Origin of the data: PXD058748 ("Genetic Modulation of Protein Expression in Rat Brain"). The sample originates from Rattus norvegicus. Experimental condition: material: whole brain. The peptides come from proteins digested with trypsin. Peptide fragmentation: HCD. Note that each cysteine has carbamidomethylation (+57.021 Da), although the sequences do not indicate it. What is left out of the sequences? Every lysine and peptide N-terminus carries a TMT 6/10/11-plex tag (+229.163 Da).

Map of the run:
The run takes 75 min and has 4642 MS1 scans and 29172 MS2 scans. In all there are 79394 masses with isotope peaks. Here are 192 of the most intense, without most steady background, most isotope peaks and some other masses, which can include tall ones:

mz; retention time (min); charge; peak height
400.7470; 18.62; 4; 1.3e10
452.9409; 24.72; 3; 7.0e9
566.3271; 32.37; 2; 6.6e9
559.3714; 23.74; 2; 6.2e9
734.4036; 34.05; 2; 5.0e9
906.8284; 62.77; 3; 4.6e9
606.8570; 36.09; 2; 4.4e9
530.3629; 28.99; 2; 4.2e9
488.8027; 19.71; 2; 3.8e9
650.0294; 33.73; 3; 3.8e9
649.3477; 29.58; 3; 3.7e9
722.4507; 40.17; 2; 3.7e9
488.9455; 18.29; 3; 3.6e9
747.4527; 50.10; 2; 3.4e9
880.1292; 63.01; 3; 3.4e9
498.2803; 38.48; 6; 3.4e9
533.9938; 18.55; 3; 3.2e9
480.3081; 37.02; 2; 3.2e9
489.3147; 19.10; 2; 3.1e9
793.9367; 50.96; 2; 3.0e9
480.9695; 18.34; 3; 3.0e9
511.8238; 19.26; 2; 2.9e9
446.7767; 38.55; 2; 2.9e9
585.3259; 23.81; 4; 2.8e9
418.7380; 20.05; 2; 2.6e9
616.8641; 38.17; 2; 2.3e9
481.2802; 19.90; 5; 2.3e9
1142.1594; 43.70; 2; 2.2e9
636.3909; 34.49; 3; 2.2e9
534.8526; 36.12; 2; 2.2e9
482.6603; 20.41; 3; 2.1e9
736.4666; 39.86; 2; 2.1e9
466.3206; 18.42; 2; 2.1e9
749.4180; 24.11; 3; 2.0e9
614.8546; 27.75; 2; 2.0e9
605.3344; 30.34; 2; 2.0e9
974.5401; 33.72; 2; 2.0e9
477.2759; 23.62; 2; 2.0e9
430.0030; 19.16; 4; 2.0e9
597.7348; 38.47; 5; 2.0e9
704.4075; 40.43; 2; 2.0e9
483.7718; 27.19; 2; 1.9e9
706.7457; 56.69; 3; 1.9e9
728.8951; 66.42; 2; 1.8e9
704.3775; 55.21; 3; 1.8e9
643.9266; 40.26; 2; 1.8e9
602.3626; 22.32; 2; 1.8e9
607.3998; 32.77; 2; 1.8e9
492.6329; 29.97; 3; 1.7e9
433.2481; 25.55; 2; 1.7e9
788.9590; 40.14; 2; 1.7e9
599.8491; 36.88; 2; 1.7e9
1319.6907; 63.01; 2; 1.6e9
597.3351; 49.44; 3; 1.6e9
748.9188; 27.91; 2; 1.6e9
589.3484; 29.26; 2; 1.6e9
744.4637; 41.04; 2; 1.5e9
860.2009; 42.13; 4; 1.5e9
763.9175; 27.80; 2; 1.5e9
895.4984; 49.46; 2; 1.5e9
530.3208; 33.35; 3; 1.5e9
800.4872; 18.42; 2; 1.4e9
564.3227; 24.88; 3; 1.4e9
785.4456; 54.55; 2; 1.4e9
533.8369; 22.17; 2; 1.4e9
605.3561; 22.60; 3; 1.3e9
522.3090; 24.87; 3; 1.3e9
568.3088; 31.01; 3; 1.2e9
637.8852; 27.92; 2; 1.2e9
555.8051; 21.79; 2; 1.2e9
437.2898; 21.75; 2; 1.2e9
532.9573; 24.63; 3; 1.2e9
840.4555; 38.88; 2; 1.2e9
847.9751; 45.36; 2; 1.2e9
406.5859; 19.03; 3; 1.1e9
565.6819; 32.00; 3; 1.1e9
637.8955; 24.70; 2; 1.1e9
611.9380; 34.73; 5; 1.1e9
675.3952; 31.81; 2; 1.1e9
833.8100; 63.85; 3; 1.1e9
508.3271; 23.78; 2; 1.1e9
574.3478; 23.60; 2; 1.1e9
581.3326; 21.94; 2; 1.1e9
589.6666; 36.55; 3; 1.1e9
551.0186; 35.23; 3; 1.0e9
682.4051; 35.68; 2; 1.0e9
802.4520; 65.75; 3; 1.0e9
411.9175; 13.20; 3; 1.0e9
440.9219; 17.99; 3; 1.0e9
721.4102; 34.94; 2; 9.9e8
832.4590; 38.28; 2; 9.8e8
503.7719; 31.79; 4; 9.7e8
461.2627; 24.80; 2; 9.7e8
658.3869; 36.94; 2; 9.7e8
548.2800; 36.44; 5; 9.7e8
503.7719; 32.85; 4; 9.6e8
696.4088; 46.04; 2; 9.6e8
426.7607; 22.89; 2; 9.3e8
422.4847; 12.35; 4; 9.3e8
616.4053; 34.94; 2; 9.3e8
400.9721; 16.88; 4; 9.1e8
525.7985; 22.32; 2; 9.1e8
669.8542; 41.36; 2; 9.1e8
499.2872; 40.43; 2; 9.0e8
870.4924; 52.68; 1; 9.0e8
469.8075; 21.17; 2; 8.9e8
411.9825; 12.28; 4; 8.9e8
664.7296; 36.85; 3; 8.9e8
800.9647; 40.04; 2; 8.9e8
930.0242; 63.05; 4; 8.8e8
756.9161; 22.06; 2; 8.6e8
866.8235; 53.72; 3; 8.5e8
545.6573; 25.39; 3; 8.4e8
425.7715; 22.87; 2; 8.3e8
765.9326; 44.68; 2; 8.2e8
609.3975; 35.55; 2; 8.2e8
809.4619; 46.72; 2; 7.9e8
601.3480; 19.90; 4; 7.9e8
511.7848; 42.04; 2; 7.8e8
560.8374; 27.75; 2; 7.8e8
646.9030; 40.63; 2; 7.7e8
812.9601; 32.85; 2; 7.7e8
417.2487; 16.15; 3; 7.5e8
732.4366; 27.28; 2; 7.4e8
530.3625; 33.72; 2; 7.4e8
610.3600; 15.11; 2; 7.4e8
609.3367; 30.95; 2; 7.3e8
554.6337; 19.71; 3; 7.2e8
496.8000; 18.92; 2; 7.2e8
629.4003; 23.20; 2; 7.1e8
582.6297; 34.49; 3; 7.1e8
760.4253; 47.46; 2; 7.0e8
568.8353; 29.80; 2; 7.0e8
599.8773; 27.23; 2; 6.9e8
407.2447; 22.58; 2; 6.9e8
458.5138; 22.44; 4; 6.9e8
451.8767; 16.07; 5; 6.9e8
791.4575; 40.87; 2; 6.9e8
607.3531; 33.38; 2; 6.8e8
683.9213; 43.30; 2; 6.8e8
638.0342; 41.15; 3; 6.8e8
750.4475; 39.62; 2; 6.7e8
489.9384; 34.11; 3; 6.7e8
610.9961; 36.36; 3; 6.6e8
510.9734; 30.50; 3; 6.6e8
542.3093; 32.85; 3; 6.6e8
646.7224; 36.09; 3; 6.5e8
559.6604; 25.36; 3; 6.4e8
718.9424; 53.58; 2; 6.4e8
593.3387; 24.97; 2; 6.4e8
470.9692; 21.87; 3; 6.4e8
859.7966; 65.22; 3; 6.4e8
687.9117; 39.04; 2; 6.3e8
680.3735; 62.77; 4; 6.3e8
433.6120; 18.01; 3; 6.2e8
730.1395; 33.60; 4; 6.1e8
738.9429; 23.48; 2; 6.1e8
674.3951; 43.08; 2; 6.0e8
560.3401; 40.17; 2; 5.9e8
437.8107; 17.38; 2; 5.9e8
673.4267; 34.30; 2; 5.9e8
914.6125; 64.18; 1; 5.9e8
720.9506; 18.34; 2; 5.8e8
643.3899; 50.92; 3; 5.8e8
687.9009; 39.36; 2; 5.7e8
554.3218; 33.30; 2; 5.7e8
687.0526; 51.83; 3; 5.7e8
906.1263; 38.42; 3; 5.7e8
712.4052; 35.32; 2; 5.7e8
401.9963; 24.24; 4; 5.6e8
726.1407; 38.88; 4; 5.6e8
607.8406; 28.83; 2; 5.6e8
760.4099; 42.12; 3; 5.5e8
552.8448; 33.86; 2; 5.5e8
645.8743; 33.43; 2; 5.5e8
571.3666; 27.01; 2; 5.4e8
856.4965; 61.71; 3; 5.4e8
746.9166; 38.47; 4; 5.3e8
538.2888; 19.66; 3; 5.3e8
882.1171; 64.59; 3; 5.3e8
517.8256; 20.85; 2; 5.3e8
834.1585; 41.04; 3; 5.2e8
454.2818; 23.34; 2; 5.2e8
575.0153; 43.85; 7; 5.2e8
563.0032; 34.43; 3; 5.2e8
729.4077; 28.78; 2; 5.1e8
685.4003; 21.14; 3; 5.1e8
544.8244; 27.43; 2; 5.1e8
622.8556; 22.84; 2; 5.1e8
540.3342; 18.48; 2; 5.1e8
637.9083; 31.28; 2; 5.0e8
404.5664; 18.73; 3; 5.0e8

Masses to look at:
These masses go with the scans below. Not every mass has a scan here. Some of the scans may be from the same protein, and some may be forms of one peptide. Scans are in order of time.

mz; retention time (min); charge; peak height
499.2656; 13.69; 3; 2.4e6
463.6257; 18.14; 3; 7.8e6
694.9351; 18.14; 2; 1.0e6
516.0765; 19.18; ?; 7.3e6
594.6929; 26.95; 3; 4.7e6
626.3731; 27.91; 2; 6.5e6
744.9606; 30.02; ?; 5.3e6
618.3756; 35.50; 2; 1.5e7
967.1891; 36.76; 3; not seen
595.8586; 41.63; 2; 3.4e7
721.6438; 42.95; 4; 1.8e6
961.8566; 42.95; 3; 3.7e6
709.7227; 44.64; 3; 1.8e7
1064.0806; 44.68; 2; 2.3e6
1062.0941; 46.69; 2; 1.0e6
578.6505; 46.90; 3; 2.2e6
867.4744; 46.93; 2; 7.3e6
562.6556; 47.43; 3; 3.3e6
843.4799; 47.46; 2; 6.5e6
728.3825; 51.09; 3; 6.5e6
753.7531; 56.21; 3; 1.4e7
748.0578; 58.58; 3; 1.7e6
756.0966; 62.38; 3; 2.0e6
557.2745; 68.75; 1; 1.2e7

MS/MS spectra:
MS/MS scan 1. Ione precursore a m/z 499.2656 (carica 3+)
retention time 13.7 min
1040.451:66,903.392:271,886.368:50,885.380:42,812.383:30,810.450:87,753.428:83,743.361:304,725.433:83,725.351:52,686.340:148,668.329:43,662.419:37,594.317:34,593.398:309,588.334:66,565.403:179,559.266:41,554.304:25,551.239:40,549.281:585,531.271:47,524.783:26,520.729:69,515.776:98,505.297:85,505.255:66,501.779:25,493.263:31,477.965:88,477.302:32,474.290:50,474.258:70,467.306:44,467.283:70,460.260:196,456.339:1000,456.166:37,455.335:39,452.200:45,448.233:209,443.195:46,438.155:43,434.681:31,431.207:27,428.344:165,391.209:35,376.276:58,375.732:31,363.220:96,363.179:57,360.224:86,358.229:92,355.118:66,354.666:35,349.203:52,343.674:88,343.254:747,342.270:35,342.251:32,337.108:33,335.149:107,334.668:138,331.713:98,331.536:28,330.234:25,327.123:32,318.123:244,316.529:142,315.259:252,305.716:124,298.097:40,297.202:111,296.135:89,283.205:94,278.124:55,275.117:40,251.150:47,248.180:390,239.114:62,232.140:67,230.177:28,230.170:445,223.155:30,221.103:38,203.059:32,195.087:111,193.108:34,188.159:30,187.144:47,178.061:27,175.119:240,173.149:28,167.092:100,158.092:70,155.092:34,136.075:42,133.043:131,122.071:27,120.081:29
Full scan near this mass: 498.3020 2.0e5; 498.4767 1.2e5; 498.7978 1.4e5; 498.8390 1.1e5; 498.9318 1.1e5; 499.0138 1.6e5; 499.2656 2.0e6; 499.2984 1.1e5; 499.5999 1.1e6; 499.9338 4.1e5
Likeliest peptide: LLHCGHTICR (confidence 0.99)
Peaks accounted for:
| m/z | ion |
|---|---|
| 175.119 | y1 |
| 335.149 | y2 |
| 448.233 | y3 |
| 549.281 | y4 |
| 686.340 | y5 |
| 343.674 | y5(2+) |
| 743.361 | y6 |
| 903.392 | y7 |
| 452.200 | y7(2+) |
| 1040.451 | y8 |
| 520.729 | y8(2+) |
| 343.254 | b1 |
| 456.339 | b2 |
| 593.398 | b3 |
| 297.202 | b3(2+) |
| 753.428 | b4 |
| 810.450 | b5 |
| 474.258 | b6(2+) |
| 524.783 | b7(2+) |
| 158.092 | y1-NH3 |
| 318.123 | y2-NH3 |
| 431.207 | y3-NH3 |
| 531.271 | y4-H2O |
| 668.329 | y5-H2O |
| 334.668 | y5-H2O(2+) |
| 725.351 | y6-H2O |
| 363.179 | y6-H2O(2+) |
| 885.380 | y7-H2O |
| 886.368 | y7-NH3 |
| 443.195 | y7-H2O(2+) |
| 515.776 | b7-H2O(2+) |
| 315.259 | a1 |
| 428.344 | a2 |
| 565.403 | a3 |
| 725.433 | a4 |
| 493.263 | precursor-H2O(3+) |
| 167.092 | internal-GH-CO |
| 195.087 | internal-GH |
| 221.103 | internal-HT-H2O |
| 223.155 | internal-LH-CO |
| 239.114 | internal-HT |
| 251.150 | internal-LH |
| 278.124 | internal-GHT-H2O |
| 296.135 | internal-GHT |
| 298.097 | internal-HC |
| 355.118 | internal-HCG |
| 456.166 | internal-CGHT |
| 133.043 | immonium C(cam) |
| 230.170 | intact tag |

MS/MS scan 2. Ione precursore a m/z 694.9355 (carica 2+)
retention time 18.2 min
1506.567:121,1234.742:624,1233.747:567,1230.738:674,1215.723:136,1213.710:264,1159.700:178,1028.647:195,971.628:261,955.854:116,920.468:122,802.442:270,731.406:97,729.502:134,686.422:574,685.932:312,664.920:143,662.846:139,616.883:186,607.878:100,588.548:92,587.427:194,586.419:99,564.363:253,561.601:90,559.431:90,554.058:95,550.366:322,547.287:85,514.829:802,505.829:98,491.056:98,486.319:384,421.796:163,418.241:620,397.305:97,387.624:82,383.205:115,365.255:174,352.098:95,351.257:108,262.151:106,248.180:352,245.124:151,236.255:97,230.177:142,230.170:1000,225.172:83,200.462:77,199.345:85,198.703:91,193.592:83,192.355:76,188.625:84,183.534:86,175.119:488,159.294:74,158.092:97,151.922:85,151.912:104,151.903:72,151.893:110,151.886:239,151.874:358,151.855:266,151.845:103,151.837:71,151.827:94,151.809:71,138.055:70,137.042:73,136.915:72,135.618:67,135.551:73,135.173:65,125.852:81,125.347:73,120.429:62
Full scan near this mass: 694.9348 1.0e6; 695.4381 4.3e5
Likeliest peptide: KAALEGVSR (confidence 0.99)
Peaks accounted for:
| m/z | ion |
|---|---|
| 175.119 | y1 |
| 262.151 | y2 |
| 418.241 | y4 |
| 547.287 | y5 |
| 731.406 | y7 |
| 802.442 | y8 |
| 587.427 | b1 |
| 729.502 | b3 |
| 421.796 | b4(2+) |
| 971.628 | b5 |
| 486.319 | b5(2+) |
| 1028.647 | b6 |
| 514.829 | b6(2+) |
| 564.363 | b7(2+) |
| 607.878 | b8(2+) |
| 158.092 | y1-NH3 |
| 245.124 | y2-NH3 |
| 559.431 | a1 |
| 685.932 | precursor-H2O(2+) |
| 686.422 | precursor-NH3(2+) |
| 230.170 | intact tag |

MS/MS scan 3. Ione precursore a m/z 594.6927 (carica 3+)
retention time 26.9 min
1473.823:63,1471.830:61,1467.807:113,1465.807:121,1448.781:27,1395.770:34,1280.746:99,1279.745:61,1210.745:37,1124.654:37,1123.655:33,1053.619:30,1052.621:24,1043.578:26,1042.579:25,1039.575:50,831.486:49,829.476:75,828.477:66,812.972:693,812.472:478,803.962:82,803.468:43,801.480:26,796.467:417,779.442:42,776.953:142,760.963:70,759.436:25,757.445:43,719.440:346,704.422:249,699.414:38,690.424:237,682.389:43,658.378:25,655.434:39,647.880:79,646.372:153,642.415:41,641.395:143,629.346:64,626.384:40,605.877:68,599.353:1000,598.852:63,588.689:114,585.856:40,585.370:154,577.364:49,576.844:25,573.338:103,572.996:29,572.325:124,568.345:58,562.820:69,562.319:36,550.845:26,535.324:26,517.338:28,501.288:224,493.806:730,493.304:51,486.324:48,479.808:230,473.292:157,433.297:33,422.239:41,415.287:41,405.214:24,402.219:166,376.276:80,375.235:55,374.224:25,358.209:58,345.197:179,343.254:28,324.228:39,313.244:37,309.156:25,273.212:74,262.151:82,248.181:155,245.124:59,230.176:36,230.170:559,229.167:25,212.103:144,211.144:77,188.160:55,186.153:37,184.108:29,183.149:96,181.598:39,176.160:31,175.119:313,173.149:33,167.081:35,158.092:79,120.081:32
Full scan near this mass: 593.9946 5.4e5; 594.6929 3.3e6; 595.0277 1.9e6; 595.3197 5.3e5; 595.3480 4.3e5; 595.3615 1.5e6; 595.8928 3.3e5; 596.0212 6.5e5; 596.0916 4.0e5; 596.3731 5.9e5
Likeliest peptide: DGVAGKPNPLLSR (confidence 0.99)
Peaks accounted for:
| m/z | ion |
|---|---|
| 175.119 | y1 |
| 262.151 | y2 |
| 375.235 | y3 |
| 585.370 | y5 |
| 699.414 | y6 |
| 796.467 | y7 |
| 577.364 | y8(2+) |
| 1210.745 | y9 |
| 605.877 | y9(2+) |
| 641.395 | y10(2+) |
| 719.440 | y12(2+) |
| 345.197 | b1 |
| 402.219 | b2 |
| 501.288 | b3 |
| 572.325 | b4 |
| 629.346 | b5 |
| 493.806 | b6(2+) |
| 599.353 | b8(2+) |
| 647.880 | b9(2+) |
| 704.422 | b10(2+) |
| 760.963 | b11(2+) |
| 158.092 | y1-NH3 |
| 245.124 | y2-NH3 |
| 358.209 | y3-NH3 |
| 568.345 | y5-NH3 |
| 682.389 | y6-NH3 |
| 779.442 | y7-NH3 |
| 374.224 | a2 |
| 473.292 | a3 |
| 588.689 | precursor-H2O(3+) |
| 183.149 | internal-PL-CO |
| 184.108 | internal-PN-CO |
| 211.144 | internal-PL |
| 212.103 | internal-PN |
| 309.156 | internal-PNP |
| 324.228 | internal-PLL |
| 415.287 | internal-GK |
| 422.239 | internal-PNPL |
| 486.324 | internal-AGK |
| 535.324 | internal-PNPLL |
| 626.384 | internal-GKPN |
| 230.170 | intact tag |

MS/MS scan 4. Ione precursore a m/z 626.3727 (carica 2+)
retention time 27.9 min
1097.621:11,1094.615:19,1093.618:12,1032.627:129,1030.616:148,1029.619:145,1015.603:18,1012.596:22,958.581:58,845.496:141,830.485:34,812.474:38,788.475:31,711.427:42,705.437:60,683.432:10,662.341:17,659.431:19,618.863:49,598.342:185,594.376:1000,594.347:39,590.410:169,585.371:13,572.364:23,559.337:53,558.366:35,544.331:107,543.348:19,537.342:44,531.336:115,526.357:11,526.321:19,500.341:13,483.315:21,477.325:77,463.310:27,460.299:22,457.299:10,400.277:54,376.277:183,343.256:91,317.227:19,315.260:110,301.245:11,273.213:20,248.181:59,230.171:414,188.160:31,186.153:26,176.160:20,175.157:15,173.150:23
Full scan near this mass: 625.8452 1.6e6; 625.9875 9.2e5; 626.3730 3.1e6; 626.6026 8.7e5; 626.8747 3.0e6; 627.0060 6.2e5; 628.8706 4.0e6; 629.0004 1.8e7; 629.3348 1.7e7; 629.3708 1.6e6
Likeliest peptide: LGM[Oxidation]DLTK (confidence 0.99)
Peaks accounted for:
| m/z | ion |
|---|---|
| 376.277 | y1 |
| 477.325 | y2 |
| 590.410 | y3 |
| 705.437 | y4 |
| 343.256 | b1 |
| 400.277 | b2 |
| 662.341 | b4 |
| 460.299 | y2-NH3 |
| 788.475 | y5-CH4SO |
| 845.496 | y6-CH4SO |
| 483.315 | b3-CH4SO |
| 598.342 | b4-CH4SO |
| 711.427 | b5-CH4SO |
| 812.474 | b6-CH4SO |
| 315.260 | a1 |
| 594.376 | precursor-CH4SO(2+) |
| 230.171 | intact tag |

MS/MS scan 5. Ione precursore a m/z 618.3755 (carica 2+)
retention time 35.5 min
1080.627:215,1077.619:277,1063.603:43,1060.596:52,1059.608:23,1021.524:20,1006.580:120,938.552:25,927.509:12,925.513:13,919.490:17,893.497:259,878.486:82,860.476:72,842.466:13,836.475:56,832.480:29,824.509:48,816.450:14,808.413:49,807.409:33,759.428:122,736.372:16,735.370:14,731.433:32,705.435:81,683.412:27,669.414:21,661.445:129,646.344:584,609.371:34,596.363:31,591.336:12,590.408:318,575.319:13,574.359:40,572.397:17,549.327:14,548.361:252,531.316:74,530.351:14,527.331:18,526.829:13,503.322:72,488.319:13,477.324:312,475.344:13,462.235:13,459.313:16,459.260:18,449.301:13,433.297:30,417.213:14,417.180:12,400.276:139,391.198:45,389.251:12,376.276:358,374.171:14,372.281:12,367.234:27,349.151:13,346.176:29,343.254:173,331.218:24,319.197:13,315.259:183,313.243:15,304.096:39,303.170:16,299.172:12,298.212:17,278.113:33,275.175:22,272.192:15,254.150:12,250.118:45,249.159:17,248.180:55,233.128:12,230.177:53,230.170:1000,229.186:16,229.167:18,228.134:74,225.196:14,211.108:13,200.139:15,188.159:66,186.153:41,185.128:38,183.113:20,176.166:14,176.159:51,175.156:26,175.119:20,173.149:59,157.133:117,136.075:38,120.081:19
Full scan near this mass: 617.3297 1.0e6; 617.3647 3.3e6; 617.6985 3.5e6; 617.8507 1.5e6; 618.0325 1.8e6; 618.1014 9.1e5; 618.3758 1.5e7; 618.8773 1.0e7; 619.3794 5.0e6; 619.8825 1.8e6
Compared with scan 4, the neutral mass is about 15.99 Da lighter. Recurring here: scan 4's b1, b2, y1, y2, y3 and y4. Moved by the same mass: that scan's b4 to 646.344.
Likeliest peptide: LGMDLTK (confidence 0.99)
Peaks accounted for:
| m/z | ion |
|---|---|
| 376.276 | y1 |
| 477.324 | y2 |
| 590.408 | y3 |
| 705.435 | y4 |
| 836.475 | y5 |
| 893.497 | y6 |
| 343.254 | b1 |
| 400.276 | b2 |
| 531.316 | b3 |
| 646.344 | b4 |
| 759.428 | b5 |
| 860.476 | b6 |
| 459.313 | y2-H2O |
| 572.397 | y3-H2O |
| 842.466 | b6-H2O |
| 315.259 | a1 |
| 372.281 | a2 |
| 503.322 | a3 |
| 731.433 | a5 |
| 832.480 | a6 |
| 609.371 | precursor-H2O(2+) |
| 304.096 | internal-GMD |
| 417.180 | internal-GMDL |
| 230.170 | intact tag |

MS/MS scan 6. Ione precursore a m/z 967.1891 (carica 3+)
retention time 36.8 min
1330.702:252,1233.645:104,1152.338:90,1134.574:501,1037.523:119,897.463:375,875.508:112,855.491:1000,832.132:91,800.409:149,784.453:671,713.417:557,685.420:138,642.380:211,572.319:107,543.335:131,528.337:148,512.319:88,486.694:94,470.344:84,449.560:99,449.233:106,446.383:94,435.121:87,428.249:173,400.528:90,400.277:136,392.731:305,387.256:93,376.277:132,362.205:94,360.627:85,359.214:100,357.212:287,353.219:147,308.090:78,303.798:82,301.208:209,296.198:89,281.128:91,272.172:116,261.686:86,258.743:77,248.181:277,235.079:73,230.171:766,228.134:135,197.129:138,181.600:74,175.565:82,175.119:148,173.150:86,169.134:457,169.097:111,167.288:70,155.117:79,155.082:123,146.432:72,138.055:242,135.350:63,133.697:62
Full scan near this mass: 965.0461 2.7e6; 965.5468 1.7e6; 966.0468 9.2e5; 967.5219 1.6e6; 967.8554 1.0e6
Likeliest peptide: AVQGGAAAPVVGAVQPVPGM[Oxidation]PPMTQAPR (confidence 0.90)
Peaks accounted for:
| m/z | ion |
|---|---|
| 175.119 | y1 |
| 272.172 | y2 |
| 572.319 | y5 |
| 800.409 | y7 |
| 897.463 | y8 |
| 449.233 | y8(2+) |
| 301.208 | b1 |
| 400.277 | b2 |
| 528.337 | b3 |
| 642.380 | b5 |
| 713.417 | b6 |
| 784.453 | b7 |
| 855.491 | b8 |
| 1037.523 | y10-CH4SO |
| 1134.574 | y11-CH4SO |
| 1233.645 | y12-CH4SO |
| 1330.702 | y13-CH4SO |
| 685.420 | a6 |
| 228.134 | internal-VGA |
| 296.198 | internal-PVV |
| 353.219 | internal-PVVG |
| 230.171 | intact tag |

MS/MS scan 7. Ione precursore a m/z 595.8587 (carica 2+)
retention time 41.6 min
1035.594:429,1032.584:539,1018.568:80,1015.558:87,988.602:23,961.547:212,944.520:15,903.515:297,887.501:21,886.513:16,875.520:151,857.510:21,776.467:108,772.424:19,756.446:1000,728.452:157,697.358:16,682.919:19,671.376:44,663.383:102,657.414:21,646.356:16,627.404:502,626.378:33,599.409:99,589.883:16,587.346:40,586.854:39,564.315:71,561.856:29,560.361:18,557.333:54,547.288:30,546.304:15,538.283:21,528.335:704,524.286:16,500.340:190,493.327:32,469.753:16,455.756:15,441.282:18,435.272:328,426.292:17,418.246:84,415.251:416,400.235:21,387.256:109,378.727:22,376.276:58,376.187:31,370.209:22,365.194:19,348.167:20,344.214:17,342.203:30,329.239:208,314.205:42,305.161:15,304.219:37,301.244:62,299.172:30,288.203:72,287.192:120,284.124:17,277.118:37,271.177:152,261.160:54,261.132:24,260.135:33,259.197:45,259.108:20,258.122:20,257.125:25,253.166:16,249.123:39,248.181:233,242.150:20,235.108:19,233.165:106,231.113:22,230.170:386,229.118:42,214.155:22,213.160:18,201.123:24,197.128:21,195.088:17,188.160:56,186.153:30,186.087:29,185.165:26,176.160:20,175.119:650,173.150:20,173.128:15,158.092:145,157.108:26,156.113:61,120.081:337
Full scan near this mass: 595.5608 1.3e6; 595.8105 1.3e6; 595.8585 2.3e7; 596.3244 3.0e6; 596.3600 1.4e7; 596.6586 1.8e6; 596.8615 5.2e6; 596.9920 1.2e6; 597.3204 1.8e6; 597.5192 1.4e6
Likeliest peptide: GQLVEFLR (confidence 0.99)
Peaks accounted for:
| m/z | ion |
|---|---|
| 175.119 | y1 |
| 288.203 | y2 |
| 435.272 | y3 |
| 564.315 | y4 |
| 663.383 | y5 |
| 776.467 | y6 |
| 287.192 | b1 |
| 415.251 | b2 |
| 528.335 | b3 |
| 627.404 | b4 |
| 756.446 | b5 |
| 903.515 | b6 |
| 157.108 | y1-H2O |
| 158.092 | y1-NH3 |
| 271.177 | y2-NH3 |
| 418.246 | y3-NH3 |
| 546.304 | y4-H2O |
| 547.288 | y4-NH3 |
| 646.356 | y5-NH3 |
| 886.513 | y7-H2O |
| 887.501 | y7-NH3 |
| 259.197 | a1 |
| 387.256 | a2 |
| 500.340 | a3 |
| 599.409 | a4 |
| 728.452 | a5 |
| 875.520 | a6 |
| 586.854 | precursor-H2O(2+) |
| 587.346 | precursor-NH3(2+) |
| 185.165 | internal-LV-CO |
| 201.123 | internal-VE-CO |
| 213.160 | internal-LV |
| 214.155 | internal-QL-CO |
| 229.118 | internal-VE |
| 233.165 | internal-FL-CO |
| 242.150 | internal-QL |
| 249.123 | internal-EF-CO |
| 259.108 | internal-EF-H2O |
| 261.160 | internal-FL |
| 277.118 | internal-EF |
| 342.203 | internal-LVE |
| 376.187 | internal-VEF |
| 120.081 | immonium F |
| 230.170 | intact tag |

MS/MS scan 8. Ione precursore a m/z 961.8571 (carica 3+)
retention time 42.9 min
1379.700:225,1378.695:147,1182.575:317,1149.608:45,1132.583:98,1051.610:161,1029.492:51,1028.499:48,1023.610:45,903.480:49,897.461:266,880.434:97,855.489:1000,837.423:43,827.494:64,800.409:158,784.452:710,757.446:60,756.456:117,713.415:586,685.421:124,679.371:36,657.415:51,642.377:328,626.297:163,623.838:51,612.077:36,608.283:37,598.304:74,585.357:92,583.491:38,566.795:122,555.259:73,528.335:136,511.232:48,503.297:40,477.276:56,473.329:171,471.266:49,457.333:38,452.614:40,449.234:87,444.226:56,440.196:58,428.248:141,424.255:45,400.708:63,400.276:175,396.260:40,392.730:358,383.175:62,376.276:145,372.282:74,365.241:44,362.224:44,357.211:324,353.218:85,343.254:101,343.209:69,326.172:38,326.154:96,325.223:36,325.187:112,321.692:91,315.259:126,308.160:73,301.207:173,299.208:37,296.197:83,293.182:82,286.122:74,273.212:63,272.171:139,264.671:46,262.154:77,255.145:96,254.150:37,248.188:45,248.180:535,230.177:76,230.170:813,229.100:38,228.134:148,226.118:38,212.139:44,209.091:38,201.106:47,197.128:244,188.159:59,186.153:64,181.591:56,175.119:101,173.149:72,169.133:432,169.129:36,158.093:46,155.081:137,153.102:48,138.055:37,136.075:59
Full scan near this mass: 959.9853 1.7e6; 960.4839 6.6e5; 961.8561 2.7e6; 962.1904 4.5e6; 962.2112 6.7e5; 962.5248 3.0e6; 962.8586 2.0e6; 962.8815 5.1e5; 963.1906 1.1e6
Relative to scan 6, this peptide measures about 16.00 Da lighter. Shared peaks include scan 6's b6, b7, b8, y1, y2, y7, y8 and y8(2+).
Likeliest peptide: AVQGGAAAPVVGAVQPVPGMPPMTQAPR (confidence 0.99)
Peaks accounted for:
| m/z | ion |
|---|---|
| 175.119 | y1 |
| 272.171 | y2 |
| 343.209 | y3 |
| 471.266 | y4 |
| 800.409 | y7 |
| 400.708 | y7(2+) |
| 897.461 | y8 |
| 449.234 | y8(2+) |
| 1028.499 | y9 |
| 1182.575 | y11 |
| 1378.695 | y13 |
| 301.207 | b1 |
| 400.276 | b2 |
| 528.335 | b3 |
| 585.357 | b4 |
| 642.377 | b5 |
| 713.415 | b6 |
| 784.452 | b7 |
| 855.489 | b8 |
| 1051.610 | b10 |
| 158.093 | y1-NH3 |
| 255.145 | y2-NH3 |
| 880.434 | y8-NH3 |
| 273.212 | a1 |
| 372.282 | a2 |
| 685.421 | a6 |
| 756.456 | a7 |
| 827.494 | a8 |
| 1023.610 | a10 |
| 155.081 | internal-PG |
| 169.133 | internal-PV-CO |
| 197.128 | internal-PV |
| 201.106 | internal-MP-CO |
| 226.118 | internal-QP |
| 228.134 | internal-VQ |
| 229.100 | internal-MP |
| 254.150 | internal-VPG |
| 286.122 | internal-PGM |
| 296.197 | internal-PVV |
| 325.187 | internal-VQP |
| 326.154 | internal-MPP |
| 353.218 | internal-PVVG |
| 383.175 | internal-PGMP |
| 424.255 | internal-VQPV |
| 555.259 | internal-PPMTQ |
| 626.297 | internal-PPMTQA |
| 230.170 | intact tag |
| 1379.700 | y13 isotope |

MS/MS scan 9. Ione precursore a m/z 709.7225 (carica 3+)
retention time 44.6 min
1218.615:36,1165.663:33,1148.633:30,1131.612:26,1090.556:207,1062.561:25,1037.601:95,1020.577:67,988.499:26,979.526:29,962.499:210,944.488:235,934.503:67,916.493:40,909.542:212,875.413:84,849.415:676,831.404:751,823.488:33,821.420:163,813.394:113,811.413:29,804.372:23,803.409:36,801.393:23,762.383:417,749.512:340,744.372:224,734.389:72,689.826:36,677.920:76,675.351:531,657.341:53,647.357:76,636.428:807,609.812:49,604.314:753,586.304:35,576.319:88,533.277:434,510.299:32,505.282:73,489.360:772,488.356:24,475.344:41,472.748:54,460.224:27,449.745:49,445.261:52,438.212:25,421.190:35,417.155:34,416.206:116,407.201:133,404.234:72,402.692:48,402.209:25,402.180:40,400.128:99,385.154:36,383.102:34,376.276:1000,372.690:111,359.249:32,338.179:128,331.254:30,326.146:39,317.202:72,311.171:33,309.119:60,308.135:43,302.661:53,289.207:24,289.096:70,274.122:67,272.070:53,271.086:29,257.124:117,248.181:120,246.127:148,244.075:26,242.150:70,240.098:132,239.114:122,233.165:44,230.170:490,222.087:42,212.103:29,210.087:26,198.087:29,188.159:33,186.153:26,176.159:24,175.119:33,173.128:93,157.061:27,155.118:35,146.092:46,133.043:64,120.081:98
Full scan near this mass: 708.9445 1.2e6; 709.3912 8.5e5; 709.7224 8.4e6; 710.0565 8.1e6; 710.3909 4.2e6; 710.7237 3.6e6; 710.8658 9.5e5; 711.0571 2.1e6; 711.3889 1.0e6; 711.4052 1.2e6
Likeliest peptide: SSEAASSIQQCLFLK (confidence 0.99)
Peaks accounted for:
| m/z | ion |
|---|---|
| 376.276 | y1 |
| 489.360 | y2 |
| 636.428 | y3 |
| 749.512 | y4 |
| 909.542 | y5 |
| 1037.601 | y6 |
| 1165.663 | y7 |
| 317.202 | b1 |
| 404.234 | b2 |
| 533.277 | b3 |
| 604.314 | b4 |
| 675.351 | b5 |
| 762.383 | b6 |
| 849.415 | b7 |
| 962.499 | b8 |
| 1090.556 | b9 |
| 1218.615 | b10 |
| 359.249 | y1-NH3 |
| 1020.577 | y6-NH3 |
| 1148.633 | y7-NH3 |
| 586.304 | b4-H2O |
| 657.341 | b5-H2O |
| 744.372 | b6-H2O |
| 831.404 | b7-H2O |
| 944.488 | b8-H2O |
| 289.207 | a1 |
| 505.282 | a3 |
| 576.319 | a4 |
| 647.357 | a5 |
| 734.389 | a6 |
| 821.420 | a7 |
| 934.503 | a8 |
| 1062.561 | a9 |
| 242.150 | internal-IQ |
| 246.127 | internal-CL-CO |
| 257.124 | internal-QQ |
| 274.122 | internal-CL |
| 289.096 | internal-QC |
| 402.180 | internal-QCL |
| 417.155 | internal-QQC |
| 421.190 | internal-CLF |
| 120.081 | immonium F |
| 133.043 | immonium C(cam) |
| 230.170 | intact tag |

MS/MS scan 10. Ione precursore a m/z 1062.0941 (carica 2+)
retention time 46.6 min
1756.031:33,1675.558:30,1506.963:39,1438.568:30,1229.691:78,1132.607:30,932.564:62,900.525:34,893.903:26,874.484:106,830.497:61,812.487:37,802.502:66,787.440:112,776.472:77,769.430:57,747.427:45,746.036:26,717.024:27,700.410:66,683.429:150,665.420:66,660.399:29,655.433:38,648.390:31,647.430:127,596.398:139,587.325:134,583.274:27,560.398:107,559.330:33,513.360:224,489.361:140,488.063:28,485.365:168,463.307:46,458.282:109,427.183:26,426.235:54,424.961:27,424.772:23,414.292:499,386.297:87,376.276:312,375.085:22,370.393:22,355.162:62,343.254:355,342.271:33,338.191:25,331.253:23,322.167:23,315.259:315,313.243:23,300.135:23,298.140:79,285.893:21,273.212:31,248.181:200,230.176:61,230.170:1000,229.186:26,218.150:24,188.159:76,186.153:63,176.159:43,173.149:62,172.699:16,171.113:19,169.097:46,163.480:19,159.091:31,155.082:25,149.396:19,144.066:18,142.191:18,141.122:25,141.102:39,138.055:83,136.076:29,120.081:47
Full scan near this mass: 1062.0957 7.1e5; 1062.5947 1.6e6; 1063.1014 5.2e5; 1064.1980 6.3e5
Likeliest peptide: IAVM[Oxidation]SFPAEGVESAIK (confidence 0.99)
Peaks accounted for:
| m/z | ion |
|---|---|
| 376.276 | y1 |
| 489.361 | y2 |
| 560.398 | y3 |
| 647.430 | y4 |
| 776.472 | y5 |
| 932.564 | y7 |
| 1229.691 | y10 |
| 343.254 | b1 |
| 414.292 | b2 |
| 513.360 | b3 |
| 660.399 | b4 |
| 747.427 | b5 |
| 596.398 | b4-CH4SO |
| 683.429 | b5-CH4SO |
| 830.497 | b6-CH4SO |
| 315.259 | a1 |
| 386.297 | a2 |
| 485.365 | a3 |
| 298.140 | internal-PAE |
| 355.162 | internal-PAEG |
| 583.274 | internal-PAEGVE |
| 120.081 | immonium F |
| 230.170 | intact tag |

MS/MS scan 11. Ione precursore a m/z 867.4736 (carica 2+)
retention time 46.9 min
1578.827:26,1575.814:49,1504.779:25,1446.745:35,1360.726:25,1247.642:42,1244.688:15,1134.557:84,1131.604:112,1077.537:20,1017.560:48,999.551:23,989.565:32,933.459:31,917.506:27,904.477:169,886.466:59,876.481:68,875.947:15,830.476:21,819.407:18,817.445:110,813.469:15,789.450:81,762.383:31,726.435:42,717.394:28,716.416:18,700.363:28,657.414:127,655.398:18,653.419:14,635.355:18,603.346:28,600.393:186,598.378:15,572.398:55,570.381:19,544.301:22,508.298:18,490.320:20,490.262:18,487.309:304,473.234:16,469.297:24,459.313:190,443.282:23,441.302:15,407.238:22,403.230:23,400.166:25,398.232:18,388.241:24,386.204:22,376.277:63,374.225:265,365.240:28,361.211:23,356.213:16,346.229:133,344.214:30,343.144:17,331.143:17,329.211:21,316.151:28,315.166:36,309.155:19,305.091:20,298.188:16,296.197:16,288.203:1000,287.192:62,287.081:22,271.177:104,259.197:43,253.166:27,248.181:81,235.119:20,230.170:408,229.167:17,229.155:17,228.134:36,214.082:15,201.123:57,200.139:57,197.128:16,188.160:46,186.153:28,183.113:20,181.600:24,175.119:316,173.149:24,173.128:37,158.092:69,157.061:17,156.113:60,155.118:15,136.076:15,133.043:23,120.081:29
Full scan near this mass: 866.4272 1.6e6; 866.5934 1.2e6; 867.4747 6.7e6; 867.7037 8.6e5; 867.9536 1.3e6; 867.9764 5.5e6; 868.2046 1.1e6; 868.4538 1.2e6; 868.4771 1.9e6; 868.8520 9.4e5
Likeliest peptide: GSLLGCSINISDIR (confidence 0.99)
Peaks accounted for:
| m/z | ion |
|---|---|
| 175.119 | y1 |
| 288.203 | y2 |
| 403.230 | y3 |
| 490.262 | y4 |
| 603.346 | y5 |
| 717.394 | y6 |
| 830.476 | y7 |
| 917.506 | y8 |
| 1077.537 | y9 |
| 1134.557 | y10 |
| 1247.642 | y11 |
| 1360.726 | y12 |
| 287.192 | b1 |
| 374.225 | b2 |
| 487.309 | b3 |
| 600.393 | b4 |
| 657.414 | b5 |
| 817.445 | b6 |
| 904.477 | b7 |
| 1017.560 | b8 |
| 1131.604 | b9 |
| 1244.688 | b10 |
| 1446.745 | b12 |
| 158.092 | y1-NH3 |
| 271.177 | y2-NH3 |
| 386.204 | y3-NH3 |
| 473.234 | y4-NH3 |
| 700.363 | y6-NH3 |
| 356.213 | b2-H2O |
| 469.297 | b3-H2O |
| 886.466 | b7-H2O |
| 999.551 | b8-H2O |
| 259.197 | a1 |
| 346.229 | a2 |
| 459.313 | a3 |
| 572.398 | a4 |
| 789.450 | a6 |
| 876.481 | a7 |
| 989.565 | a8 |
| 173.128 | internal-SL-CO |
| 183.113 | internal-SL-H2O |
| 200.139 | internal-IN-CO |
| 201.123 | internal-SL |
| 228.134 | internal-IN |
| 287.081 | internal-GCS-H2O |
| 305.091 | internal-GCS |
| 315.166 | internal-SIN |
| 316.151 | internal-ISD |
| 331.143 | internal-LGC |
| 133.043 | immonium C(cam) |
| 230.170 | intact tag |

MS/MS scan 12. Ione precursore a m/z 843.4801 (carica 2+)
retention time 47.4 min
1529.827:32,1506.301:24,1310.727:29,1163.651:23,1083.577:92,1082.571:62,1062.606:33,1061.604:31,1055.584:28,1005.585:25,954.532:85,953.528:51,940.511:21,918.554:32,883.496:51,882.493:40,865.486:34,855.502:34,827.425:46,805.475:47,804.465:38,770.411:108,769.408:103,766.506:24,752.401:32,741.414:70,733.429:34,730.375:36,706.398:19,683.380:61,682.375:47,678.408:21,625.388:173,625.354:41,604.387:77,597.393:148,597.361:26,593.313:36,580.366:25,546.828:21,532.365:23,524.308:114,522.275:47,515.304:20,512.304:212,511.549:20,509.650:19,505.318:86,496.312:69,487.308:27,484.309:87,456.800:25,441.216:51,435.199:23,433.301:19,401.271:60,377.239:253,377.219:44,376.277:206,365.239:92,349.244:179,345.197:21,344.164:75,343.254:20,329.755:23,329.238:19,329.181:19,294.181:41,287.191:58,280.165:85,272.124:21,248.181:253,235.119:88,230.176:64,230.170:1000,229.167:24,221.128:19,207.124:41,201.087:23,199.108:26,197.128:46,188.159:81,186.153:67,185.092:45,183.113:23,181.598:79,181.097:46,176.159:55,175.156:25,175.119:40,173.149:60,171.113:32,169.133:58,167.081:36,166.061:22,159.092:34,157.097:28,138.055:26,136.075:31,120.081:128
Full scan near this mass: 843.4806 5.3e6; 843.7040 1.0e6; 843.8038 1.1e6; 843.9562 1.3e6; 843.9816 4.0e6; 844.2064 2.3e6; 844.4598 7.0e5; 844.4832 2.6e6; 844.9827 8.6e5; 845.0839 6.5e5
Likeliest peptide: FFTGSLAEVEK (confidence 0.99)
Peaks accounted for:
| m/z | ion |
|---|---|
| 376.277 | y1 |
| 505.318 | y2 |
| 604.387 | y3 |
| 733.429 | y4 |
| 804.465 | y5 |
| 1061.604 | y8 |
| 377.239 | b1 |
| 524.308 | b2 |
| 625.354 | b3 |
| 682.375 | b4 |
| 769.408 | b5 |
| 882.493 | b6 |
| 953.528 | b7 |
| 1082.571 | b8 |
| 487.308 | y2-H2O |
| 349.244 | a1 |
| 496.312 | a2 |
| 597.361 | a3 |
| 741.414 | a5 |
| 329.181 | internal-GSLA |
| 120.081 | immonium F |
| 230.170 | intact tag |
| 1062.606 | y8 isotope |

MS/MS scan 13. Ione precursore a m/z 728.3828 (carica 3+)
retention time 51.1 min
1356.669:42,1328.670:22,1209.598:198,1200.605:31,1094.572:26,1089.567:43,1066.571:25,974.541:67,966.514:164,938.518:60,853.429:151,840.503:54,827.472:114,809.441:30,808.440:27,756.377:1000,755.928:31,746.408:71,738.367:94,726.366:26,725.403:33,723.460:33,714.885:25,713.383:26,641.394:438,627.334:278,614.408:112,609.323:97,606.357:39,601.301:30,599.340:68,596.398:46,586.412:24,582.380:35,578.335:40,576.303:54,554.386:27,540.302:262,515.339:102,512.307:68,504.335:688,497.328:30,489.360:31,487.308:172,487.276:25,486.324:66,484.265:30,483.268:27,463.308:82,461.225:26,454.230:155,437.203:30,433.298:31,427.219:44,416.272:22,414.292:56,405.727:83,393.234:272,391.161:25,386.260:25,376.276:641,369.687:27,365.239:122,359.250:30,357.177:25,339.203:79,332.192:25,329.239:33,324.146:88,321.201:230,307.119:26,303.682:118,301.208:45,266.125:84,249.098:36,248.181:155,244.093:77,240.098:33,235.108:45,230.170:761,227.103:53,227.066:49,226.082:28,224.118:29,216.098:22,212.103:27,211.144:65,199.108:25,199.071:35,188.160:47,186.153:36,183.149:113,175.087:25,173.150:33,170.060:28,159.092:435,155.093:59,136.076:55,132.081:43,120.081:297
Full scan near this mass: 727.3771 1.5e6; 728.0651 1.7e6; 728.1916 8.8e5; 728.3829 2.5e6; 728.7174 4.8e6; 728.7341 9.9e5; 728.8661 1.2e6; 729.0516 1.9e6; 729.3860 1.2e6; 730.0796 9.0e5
Likeliest peptide: YFSEPLQDFWHQK (confidence 0.99)
Peaks accounted for:
| m/z | ion |
|---|---|
| 376.276 | y1 |
| 504.335 | y2 |
| 641.394 | y3 |
| 321.201 | y3(2+) |
| 827.472 | y4 |
| 974.541 | y5 |
| 1089.567 | y6 |
| 609.323 | y7(2+) |
| 393.234 | b1 |
| 540.302 | b2 |
| 627.334 | b3 |
| 756.377 | b4 |
| 853.429 | b5 |
| 966.514 | b6 |
| 1094.572 | b7 |
| 1209.598 | b8 |
| 1356.669 | b9 |
| 359.250 | y1-NH3 |
| 486.324 | y2-H2O |
| 487.308 | y2-NH3 |
| 405.727 | y4-NH3(2+) |
| 1200.605 | y7-NH3 |
| 738.367 | b4-H2O |
| 365.239 | a1 |
| 512.307 | a2 |
| 599.340 | a3 |
| 938.518 | a6 |
| 1066.571 | a7 |
| 1328.670 | a9 |
| 183.149 | internal-PL-CO |
| 199.108 | internal-EP-CO |
| 211.144 | internal-PL |
| 216.098 | internal-QD-CO |
| 227.103 | internal-EP |
| 235.108 | internal-FS |
| 244.093 | internal-QD |
| 266.125 | internal-HQ |
| 324.146 | internal-WH |
| 339.203 | internal-PLQ |
| 357.177 | internal-LQD |
| 391.161 | internal-QDF |
| 427.219 | internal-SEPL |
| 454.230 | internal-PLQD |
| 601.301 | internal-PLQDF |
| 120.081 | immonium F |
| 136.076 | immonium Y |
| 159.092 | immonium W |
| 230.170 | intact tag |

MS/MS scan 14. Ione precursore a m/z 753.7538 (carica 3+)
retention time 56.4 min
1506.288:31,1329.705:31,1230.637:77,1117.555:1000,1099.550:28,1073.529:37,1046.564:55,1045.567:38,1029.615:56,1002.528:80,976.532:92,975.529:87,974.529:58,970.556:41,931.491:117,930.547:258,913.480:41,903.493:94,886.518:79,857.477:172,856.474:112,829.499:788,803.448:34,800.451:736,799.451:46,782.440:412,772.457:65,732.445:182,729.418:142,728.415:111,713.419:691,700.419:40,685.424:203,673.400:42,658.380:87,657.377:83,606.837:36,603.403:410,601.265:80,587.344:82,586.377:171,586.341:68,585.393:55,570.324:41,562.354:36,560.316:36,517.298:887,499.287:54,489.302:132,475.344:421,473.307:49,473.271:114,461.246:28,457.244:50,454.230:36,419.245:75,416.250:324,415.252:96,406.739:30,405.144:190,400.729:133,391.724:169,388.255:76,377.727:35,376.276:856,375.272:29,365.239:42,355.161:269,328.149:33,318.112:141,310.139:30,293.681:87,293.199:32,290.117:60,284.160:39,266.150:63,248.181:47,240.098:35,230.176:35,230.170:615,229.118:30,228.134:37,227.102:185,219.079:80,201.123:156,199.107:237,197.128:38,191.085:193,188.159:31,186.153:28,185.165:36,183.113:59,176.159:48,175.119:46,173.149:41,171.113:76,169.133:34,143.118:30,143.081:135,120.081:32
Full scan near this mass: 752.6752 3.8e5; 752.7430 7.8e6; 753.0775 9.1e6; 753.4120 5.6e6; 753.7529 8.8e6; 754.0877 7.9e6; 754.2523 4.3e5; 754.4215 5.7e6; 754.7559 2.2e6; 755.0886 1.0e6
Likeliest peptide: WTPVSMADLVTPEQVK (confidence 0.99)
Peaks accounted for:
| m/z | ion |
|---|---|
| 376.276 | y1 |
| 475.344 | y2 |
| 603.403 | y3 |
| 732.445 | y4 |
| 829.499 | y5 |
| 415.252 | y5(2+) |
| 930.547 | y6 |
| 1029.615 | y7 |
| 416.250 | b1 |
| 517.298 | b2 |
| 713.419 | b4 |
| 800.451 | b5 |
| 931.491 | b6 |
| 1002.528 | b7 |
| 1117.555 | b8 |
| 1230.637 | b9 |
| 1329.705 | b10 |
| 585.393 | y3-H2O |
| 586.377 | y3-NH3 |
| 406.739 | y5-NH3(2+) |
| 499.287 | b2-H2O |
| 782.440 | b5-H2O |
| 913.480 | b6-H2O |
| 1099.550 | b8-H2O |
| 388.255 | a1 |
| 489.302 | a2 |
| 685.424 | a4 |
| 772.457 | a5 |
| 903.493 | a6 |
| 974.529 | a7 |
| 169.133 | internal-PV-CO |
| 171.113 | internal-TP-CO |
| 183.113 | internal-VT-H2O |
| 191.085 | internal-SM-CO |
| 197.128 | internal-PV |
| 199.107 | internal-TP |
| 201.123 | internal-VT |
| 219.079 | internal-SM |
| 227.102 | internal-PE |
| 228.134 | internal-QV |
| 229.118 | internal-DL |
| 266.150 | internal-PVS-H2O |
| 284.160 | internal-PVS |
| 290.117 | internal-SMA |
| 310.139 | internal-TPE-H2O |
| 318.112 | internal-MAD |
| 328.149 | internal-TPE |
| 355.161 | internal-PEQ |
| 405.144 | internal-SMAD |
| 454.230 | internal-PEQV |
| 601.265 | internal-PVSMAD |
| 230.170 | intact tag |

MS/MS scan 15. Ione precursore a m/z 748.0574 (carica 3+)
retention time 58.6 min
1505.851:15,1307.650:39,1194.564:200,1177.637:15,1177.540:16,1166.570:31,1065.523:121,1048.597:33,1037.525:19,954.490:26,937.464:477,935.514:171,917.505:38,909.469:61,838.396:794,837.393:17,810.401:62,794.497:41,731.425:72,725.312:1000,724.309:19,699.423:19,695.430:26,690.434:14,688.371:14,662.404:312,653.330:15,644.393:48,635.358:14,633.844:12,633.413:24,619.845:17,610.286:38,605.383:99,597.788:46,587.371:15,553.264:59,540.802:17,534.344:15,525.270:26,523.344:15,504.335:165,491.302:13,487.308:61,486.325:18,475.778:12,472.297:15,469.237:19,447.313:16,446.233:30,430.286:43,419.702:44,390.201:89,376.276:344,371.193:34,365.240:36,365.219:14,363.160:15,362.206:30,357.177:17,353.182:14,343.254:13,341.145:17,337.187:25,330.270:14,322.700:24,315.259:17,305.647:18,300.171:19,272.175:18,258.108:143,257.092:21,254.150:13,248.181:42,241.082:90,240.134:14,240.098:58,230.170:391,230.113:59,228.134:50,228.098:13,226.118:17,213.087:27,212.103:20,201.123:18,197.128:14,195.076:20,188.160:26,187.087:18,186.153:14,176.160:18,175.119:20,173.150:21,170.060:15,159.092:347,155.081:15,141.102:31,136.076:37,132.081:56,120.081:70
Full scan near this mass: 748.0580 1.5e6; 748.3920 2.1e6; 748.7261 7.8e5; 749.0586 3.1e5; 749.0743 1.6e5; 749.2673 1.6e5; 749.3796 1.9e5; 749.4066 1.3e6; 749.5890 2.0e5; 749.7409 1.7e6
Likeliest peptide: CYGDLVQELWSGTQK (confidence 0.99)
Peaks accounted for:
| m/z | ion |
|---|---|
| 376.276 | y1 |
| 504.335 | y2 |
| 605.383 | y3 |
| 662.404 | y4 |
| 935.514 | y6 |
| 1048.597 | y7 |
| 1177.637 | y8 |
| 390.201 | b1 |
| 553.264 | b2 |
| 610.286 | b3 |
| 725.312 | b4 |
| 838.396 | b5 |
| 937.464 | b6 |
| 1065.523 | b7 |
| 1194.564 | b8 |
| 1307.650 | b9 |
| 486.325 | y2-H2O |
| 487.308 | y2-NH3 |
| 587.371 | y3-H2O |
| 644.393 | y4-H2O |
| 322.700 | y4-H2O(2+) |
| 731.425 | y5-H2O |
| 917.505 | y6-H2O |
| 1177.540 | b8-NH3 |
| 362.206 | a1 |
| 525.270 | a2 |
| 810.401 | a5 |
| 909.469 | a6 |
| 1037.525 | a7 |
| 1166.570 | a8 |
| 212.103 | internal-TQ-H2O |
| 228.134 | internal-VQ |
| 230.113 | internal-TQ |
| 240.098 | internal-QE-H2O |
| 258.108 | internal-QE |
| 272.175 | internal-LW-CO |
| 300.171 | internal-LW |
| 353.182 | internal-QEL-H2O |
| 357.177 | internal-VQE |
| 371.193 | internal-QEL |
| 136.076 | immonium Y |
| 159.092 | immonium W |
| 230.170 | intact tag |

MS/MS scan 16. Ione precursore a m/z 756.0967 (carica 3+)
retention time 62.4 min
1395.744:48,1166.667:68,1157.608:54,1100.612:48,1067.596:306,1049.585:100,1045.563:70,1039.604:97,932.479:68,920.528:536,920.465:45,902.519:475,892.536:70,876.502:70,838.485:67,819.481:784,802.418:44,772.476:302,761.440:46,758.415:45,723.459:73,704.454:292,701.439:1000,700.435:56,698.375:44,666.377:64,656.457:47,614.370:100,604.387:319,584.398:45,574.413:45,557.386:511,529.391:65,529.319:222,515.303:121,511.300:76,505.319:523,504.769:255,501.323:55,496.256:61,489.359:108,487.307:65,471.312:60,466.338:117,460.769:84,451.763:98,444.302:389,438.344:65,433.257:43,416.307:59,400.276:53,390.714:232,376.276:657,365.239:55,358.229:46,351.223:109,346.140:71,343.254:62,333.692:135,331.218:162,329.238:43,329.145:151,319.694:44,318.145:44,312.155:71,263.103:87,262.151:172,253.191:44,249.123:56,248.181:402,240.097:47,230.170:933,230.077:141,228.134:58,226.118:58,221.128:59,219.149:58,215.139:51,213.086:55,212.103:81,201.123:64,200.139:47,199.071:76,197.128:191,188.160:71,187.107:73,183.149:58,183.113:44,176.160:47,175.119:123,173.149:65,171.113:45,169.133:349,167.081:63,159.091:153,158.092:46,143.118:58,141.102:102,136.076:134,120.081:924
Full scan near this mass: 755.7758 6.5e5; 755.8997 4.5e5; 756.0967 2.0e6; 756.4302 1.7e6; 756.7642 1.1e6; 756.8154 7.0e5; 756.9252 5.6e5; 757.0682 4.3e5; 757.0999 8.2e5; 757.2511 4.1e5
Likeliest peptide: TILFDTFVNDVAPVEK (confidence 0.99)
Peaks accounted for:
| m/z | ion |
|---|---|
| 376.276 | y1 |
| 505.319 | y2 |
| 604.387 | y3 |
| 701.439 | y4 |
| 351.223 | y4(2+) |
| 772.476 | y5 |
| 1100.612 | y8 |
| 331.218 | b1 |
| 444.302 | b2 |
| 557.386 | b3 |
| 704.454 | b4 |
| 819.481 | b5 |
| 920.528 | b6 |
| 1067.596 | b7 |
| 1166.667 | b8 |
| 1395.744 | b10 |
| 487.307 | y2-H2O |
| 902.519 | b6-H2O |
| 1049.585 | b7-H2O |
| 416.307 | a2 |
| 529.391 | a3 |
| 892.536 | a6 |
| 1039.604 | a7 |
| 143.118 | internal-VA-CO |
| 169.133 | internal-PV-CO |
| 171.113 | internal-VA |
| 197.128 | internal-PV |
| 221.128 | internal-TF-CO |
| 230.077 | internal-ND |
| 249.123 | internal-TF |
| 263.103 | internal-FD |
| 329.145 | internal-VND |
| 120.081 | immonium F |
| 230.170 | intact tag |

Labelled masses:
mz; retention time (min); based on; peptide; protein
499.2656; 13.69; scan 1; LLHCGHTICR; Trim32
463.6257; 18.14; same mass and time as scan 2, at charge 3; KAALEGVSR; Trim32
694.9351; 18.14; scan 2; KAALEGVSR; Trim32
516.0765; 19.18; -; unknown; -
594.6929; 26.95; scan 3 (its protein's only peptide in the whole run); DGVAGKPNPLLSR; Zfp385a (rests on one peptide)
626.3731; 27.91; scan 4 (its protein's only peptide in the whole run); LGM[Oxidation]DLTK; Osbpl10 (rests on one peptide)
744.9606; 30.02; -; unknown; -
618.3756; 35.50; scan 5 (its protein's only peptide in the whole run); LGMDLTK; Osbpl10 (rests on one peptide)
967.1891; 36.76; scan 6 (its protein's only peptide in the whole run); AVQGGAAAPVVGAVQPVPGM[Oxidation]PPMTQAPR; Snrpa (rests on one peptide)
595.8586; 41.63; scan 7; GQLVEFLR; Gak
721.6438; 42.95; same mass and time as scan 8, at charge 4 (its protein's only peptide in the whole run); AVQGGAAAPVVGAVQPVPGMPPMTQAPR; Snrpa (rests on one peptide)
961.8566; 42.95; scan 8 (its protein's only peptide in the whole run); AVQGGAAAPVVGAVQPVPGMPPMTQAPR; Snrpa (rests on one peptide)
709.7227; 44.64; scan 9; SSEAASSIQQCLFLK; Trim32
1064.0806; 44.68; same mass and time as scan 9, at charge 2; SSEAASSIQQCLFLK; Trim32
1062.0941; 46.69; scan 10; IAVM[Oxidation]SFPAEGVESAIK; Gak
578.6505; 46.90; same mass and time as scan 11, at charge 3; GSLLGCSINISDIR; Capn1
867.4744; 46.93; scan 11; GSLLGCSINISDIR; Capn1
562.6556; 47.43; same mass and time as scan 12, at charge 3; FFTGSLAEVEK; Trim32
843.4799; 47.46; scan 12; FFTGSLAEVEK; Trim32
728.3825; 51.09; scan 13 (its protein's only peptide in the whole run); YFSEPLQDFWHQK; Nisch (rests on one peptide)
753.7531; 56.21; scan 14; WTPVSMADLVTPEQVK; Gak
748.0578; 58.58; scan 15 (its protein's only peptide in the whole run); CYGDLVQELWSGTQK; Usp32 (rests on one peptide)
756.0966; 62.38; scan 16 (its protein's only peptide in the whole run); TILFDTFVNDVAPVEK; Apob (rests on one peptide)
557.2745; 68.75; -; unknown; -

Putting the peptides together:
- Scans 1, 2, 9 and 12: 4 peptides of E3 ubiquitin-protein ligase TRIM32 (Trim32, Q66H79). These scans cover residues 37-46, 168-176, 206-216 and 347-361 of its 655 residues.
- Scans 7, 10 and 14: 3 peptides of Cyclin-G-associated kinase (Gak, P97874). These scans cover residues 128-135, 415-430 and 1243-1258 of its 1305 residues.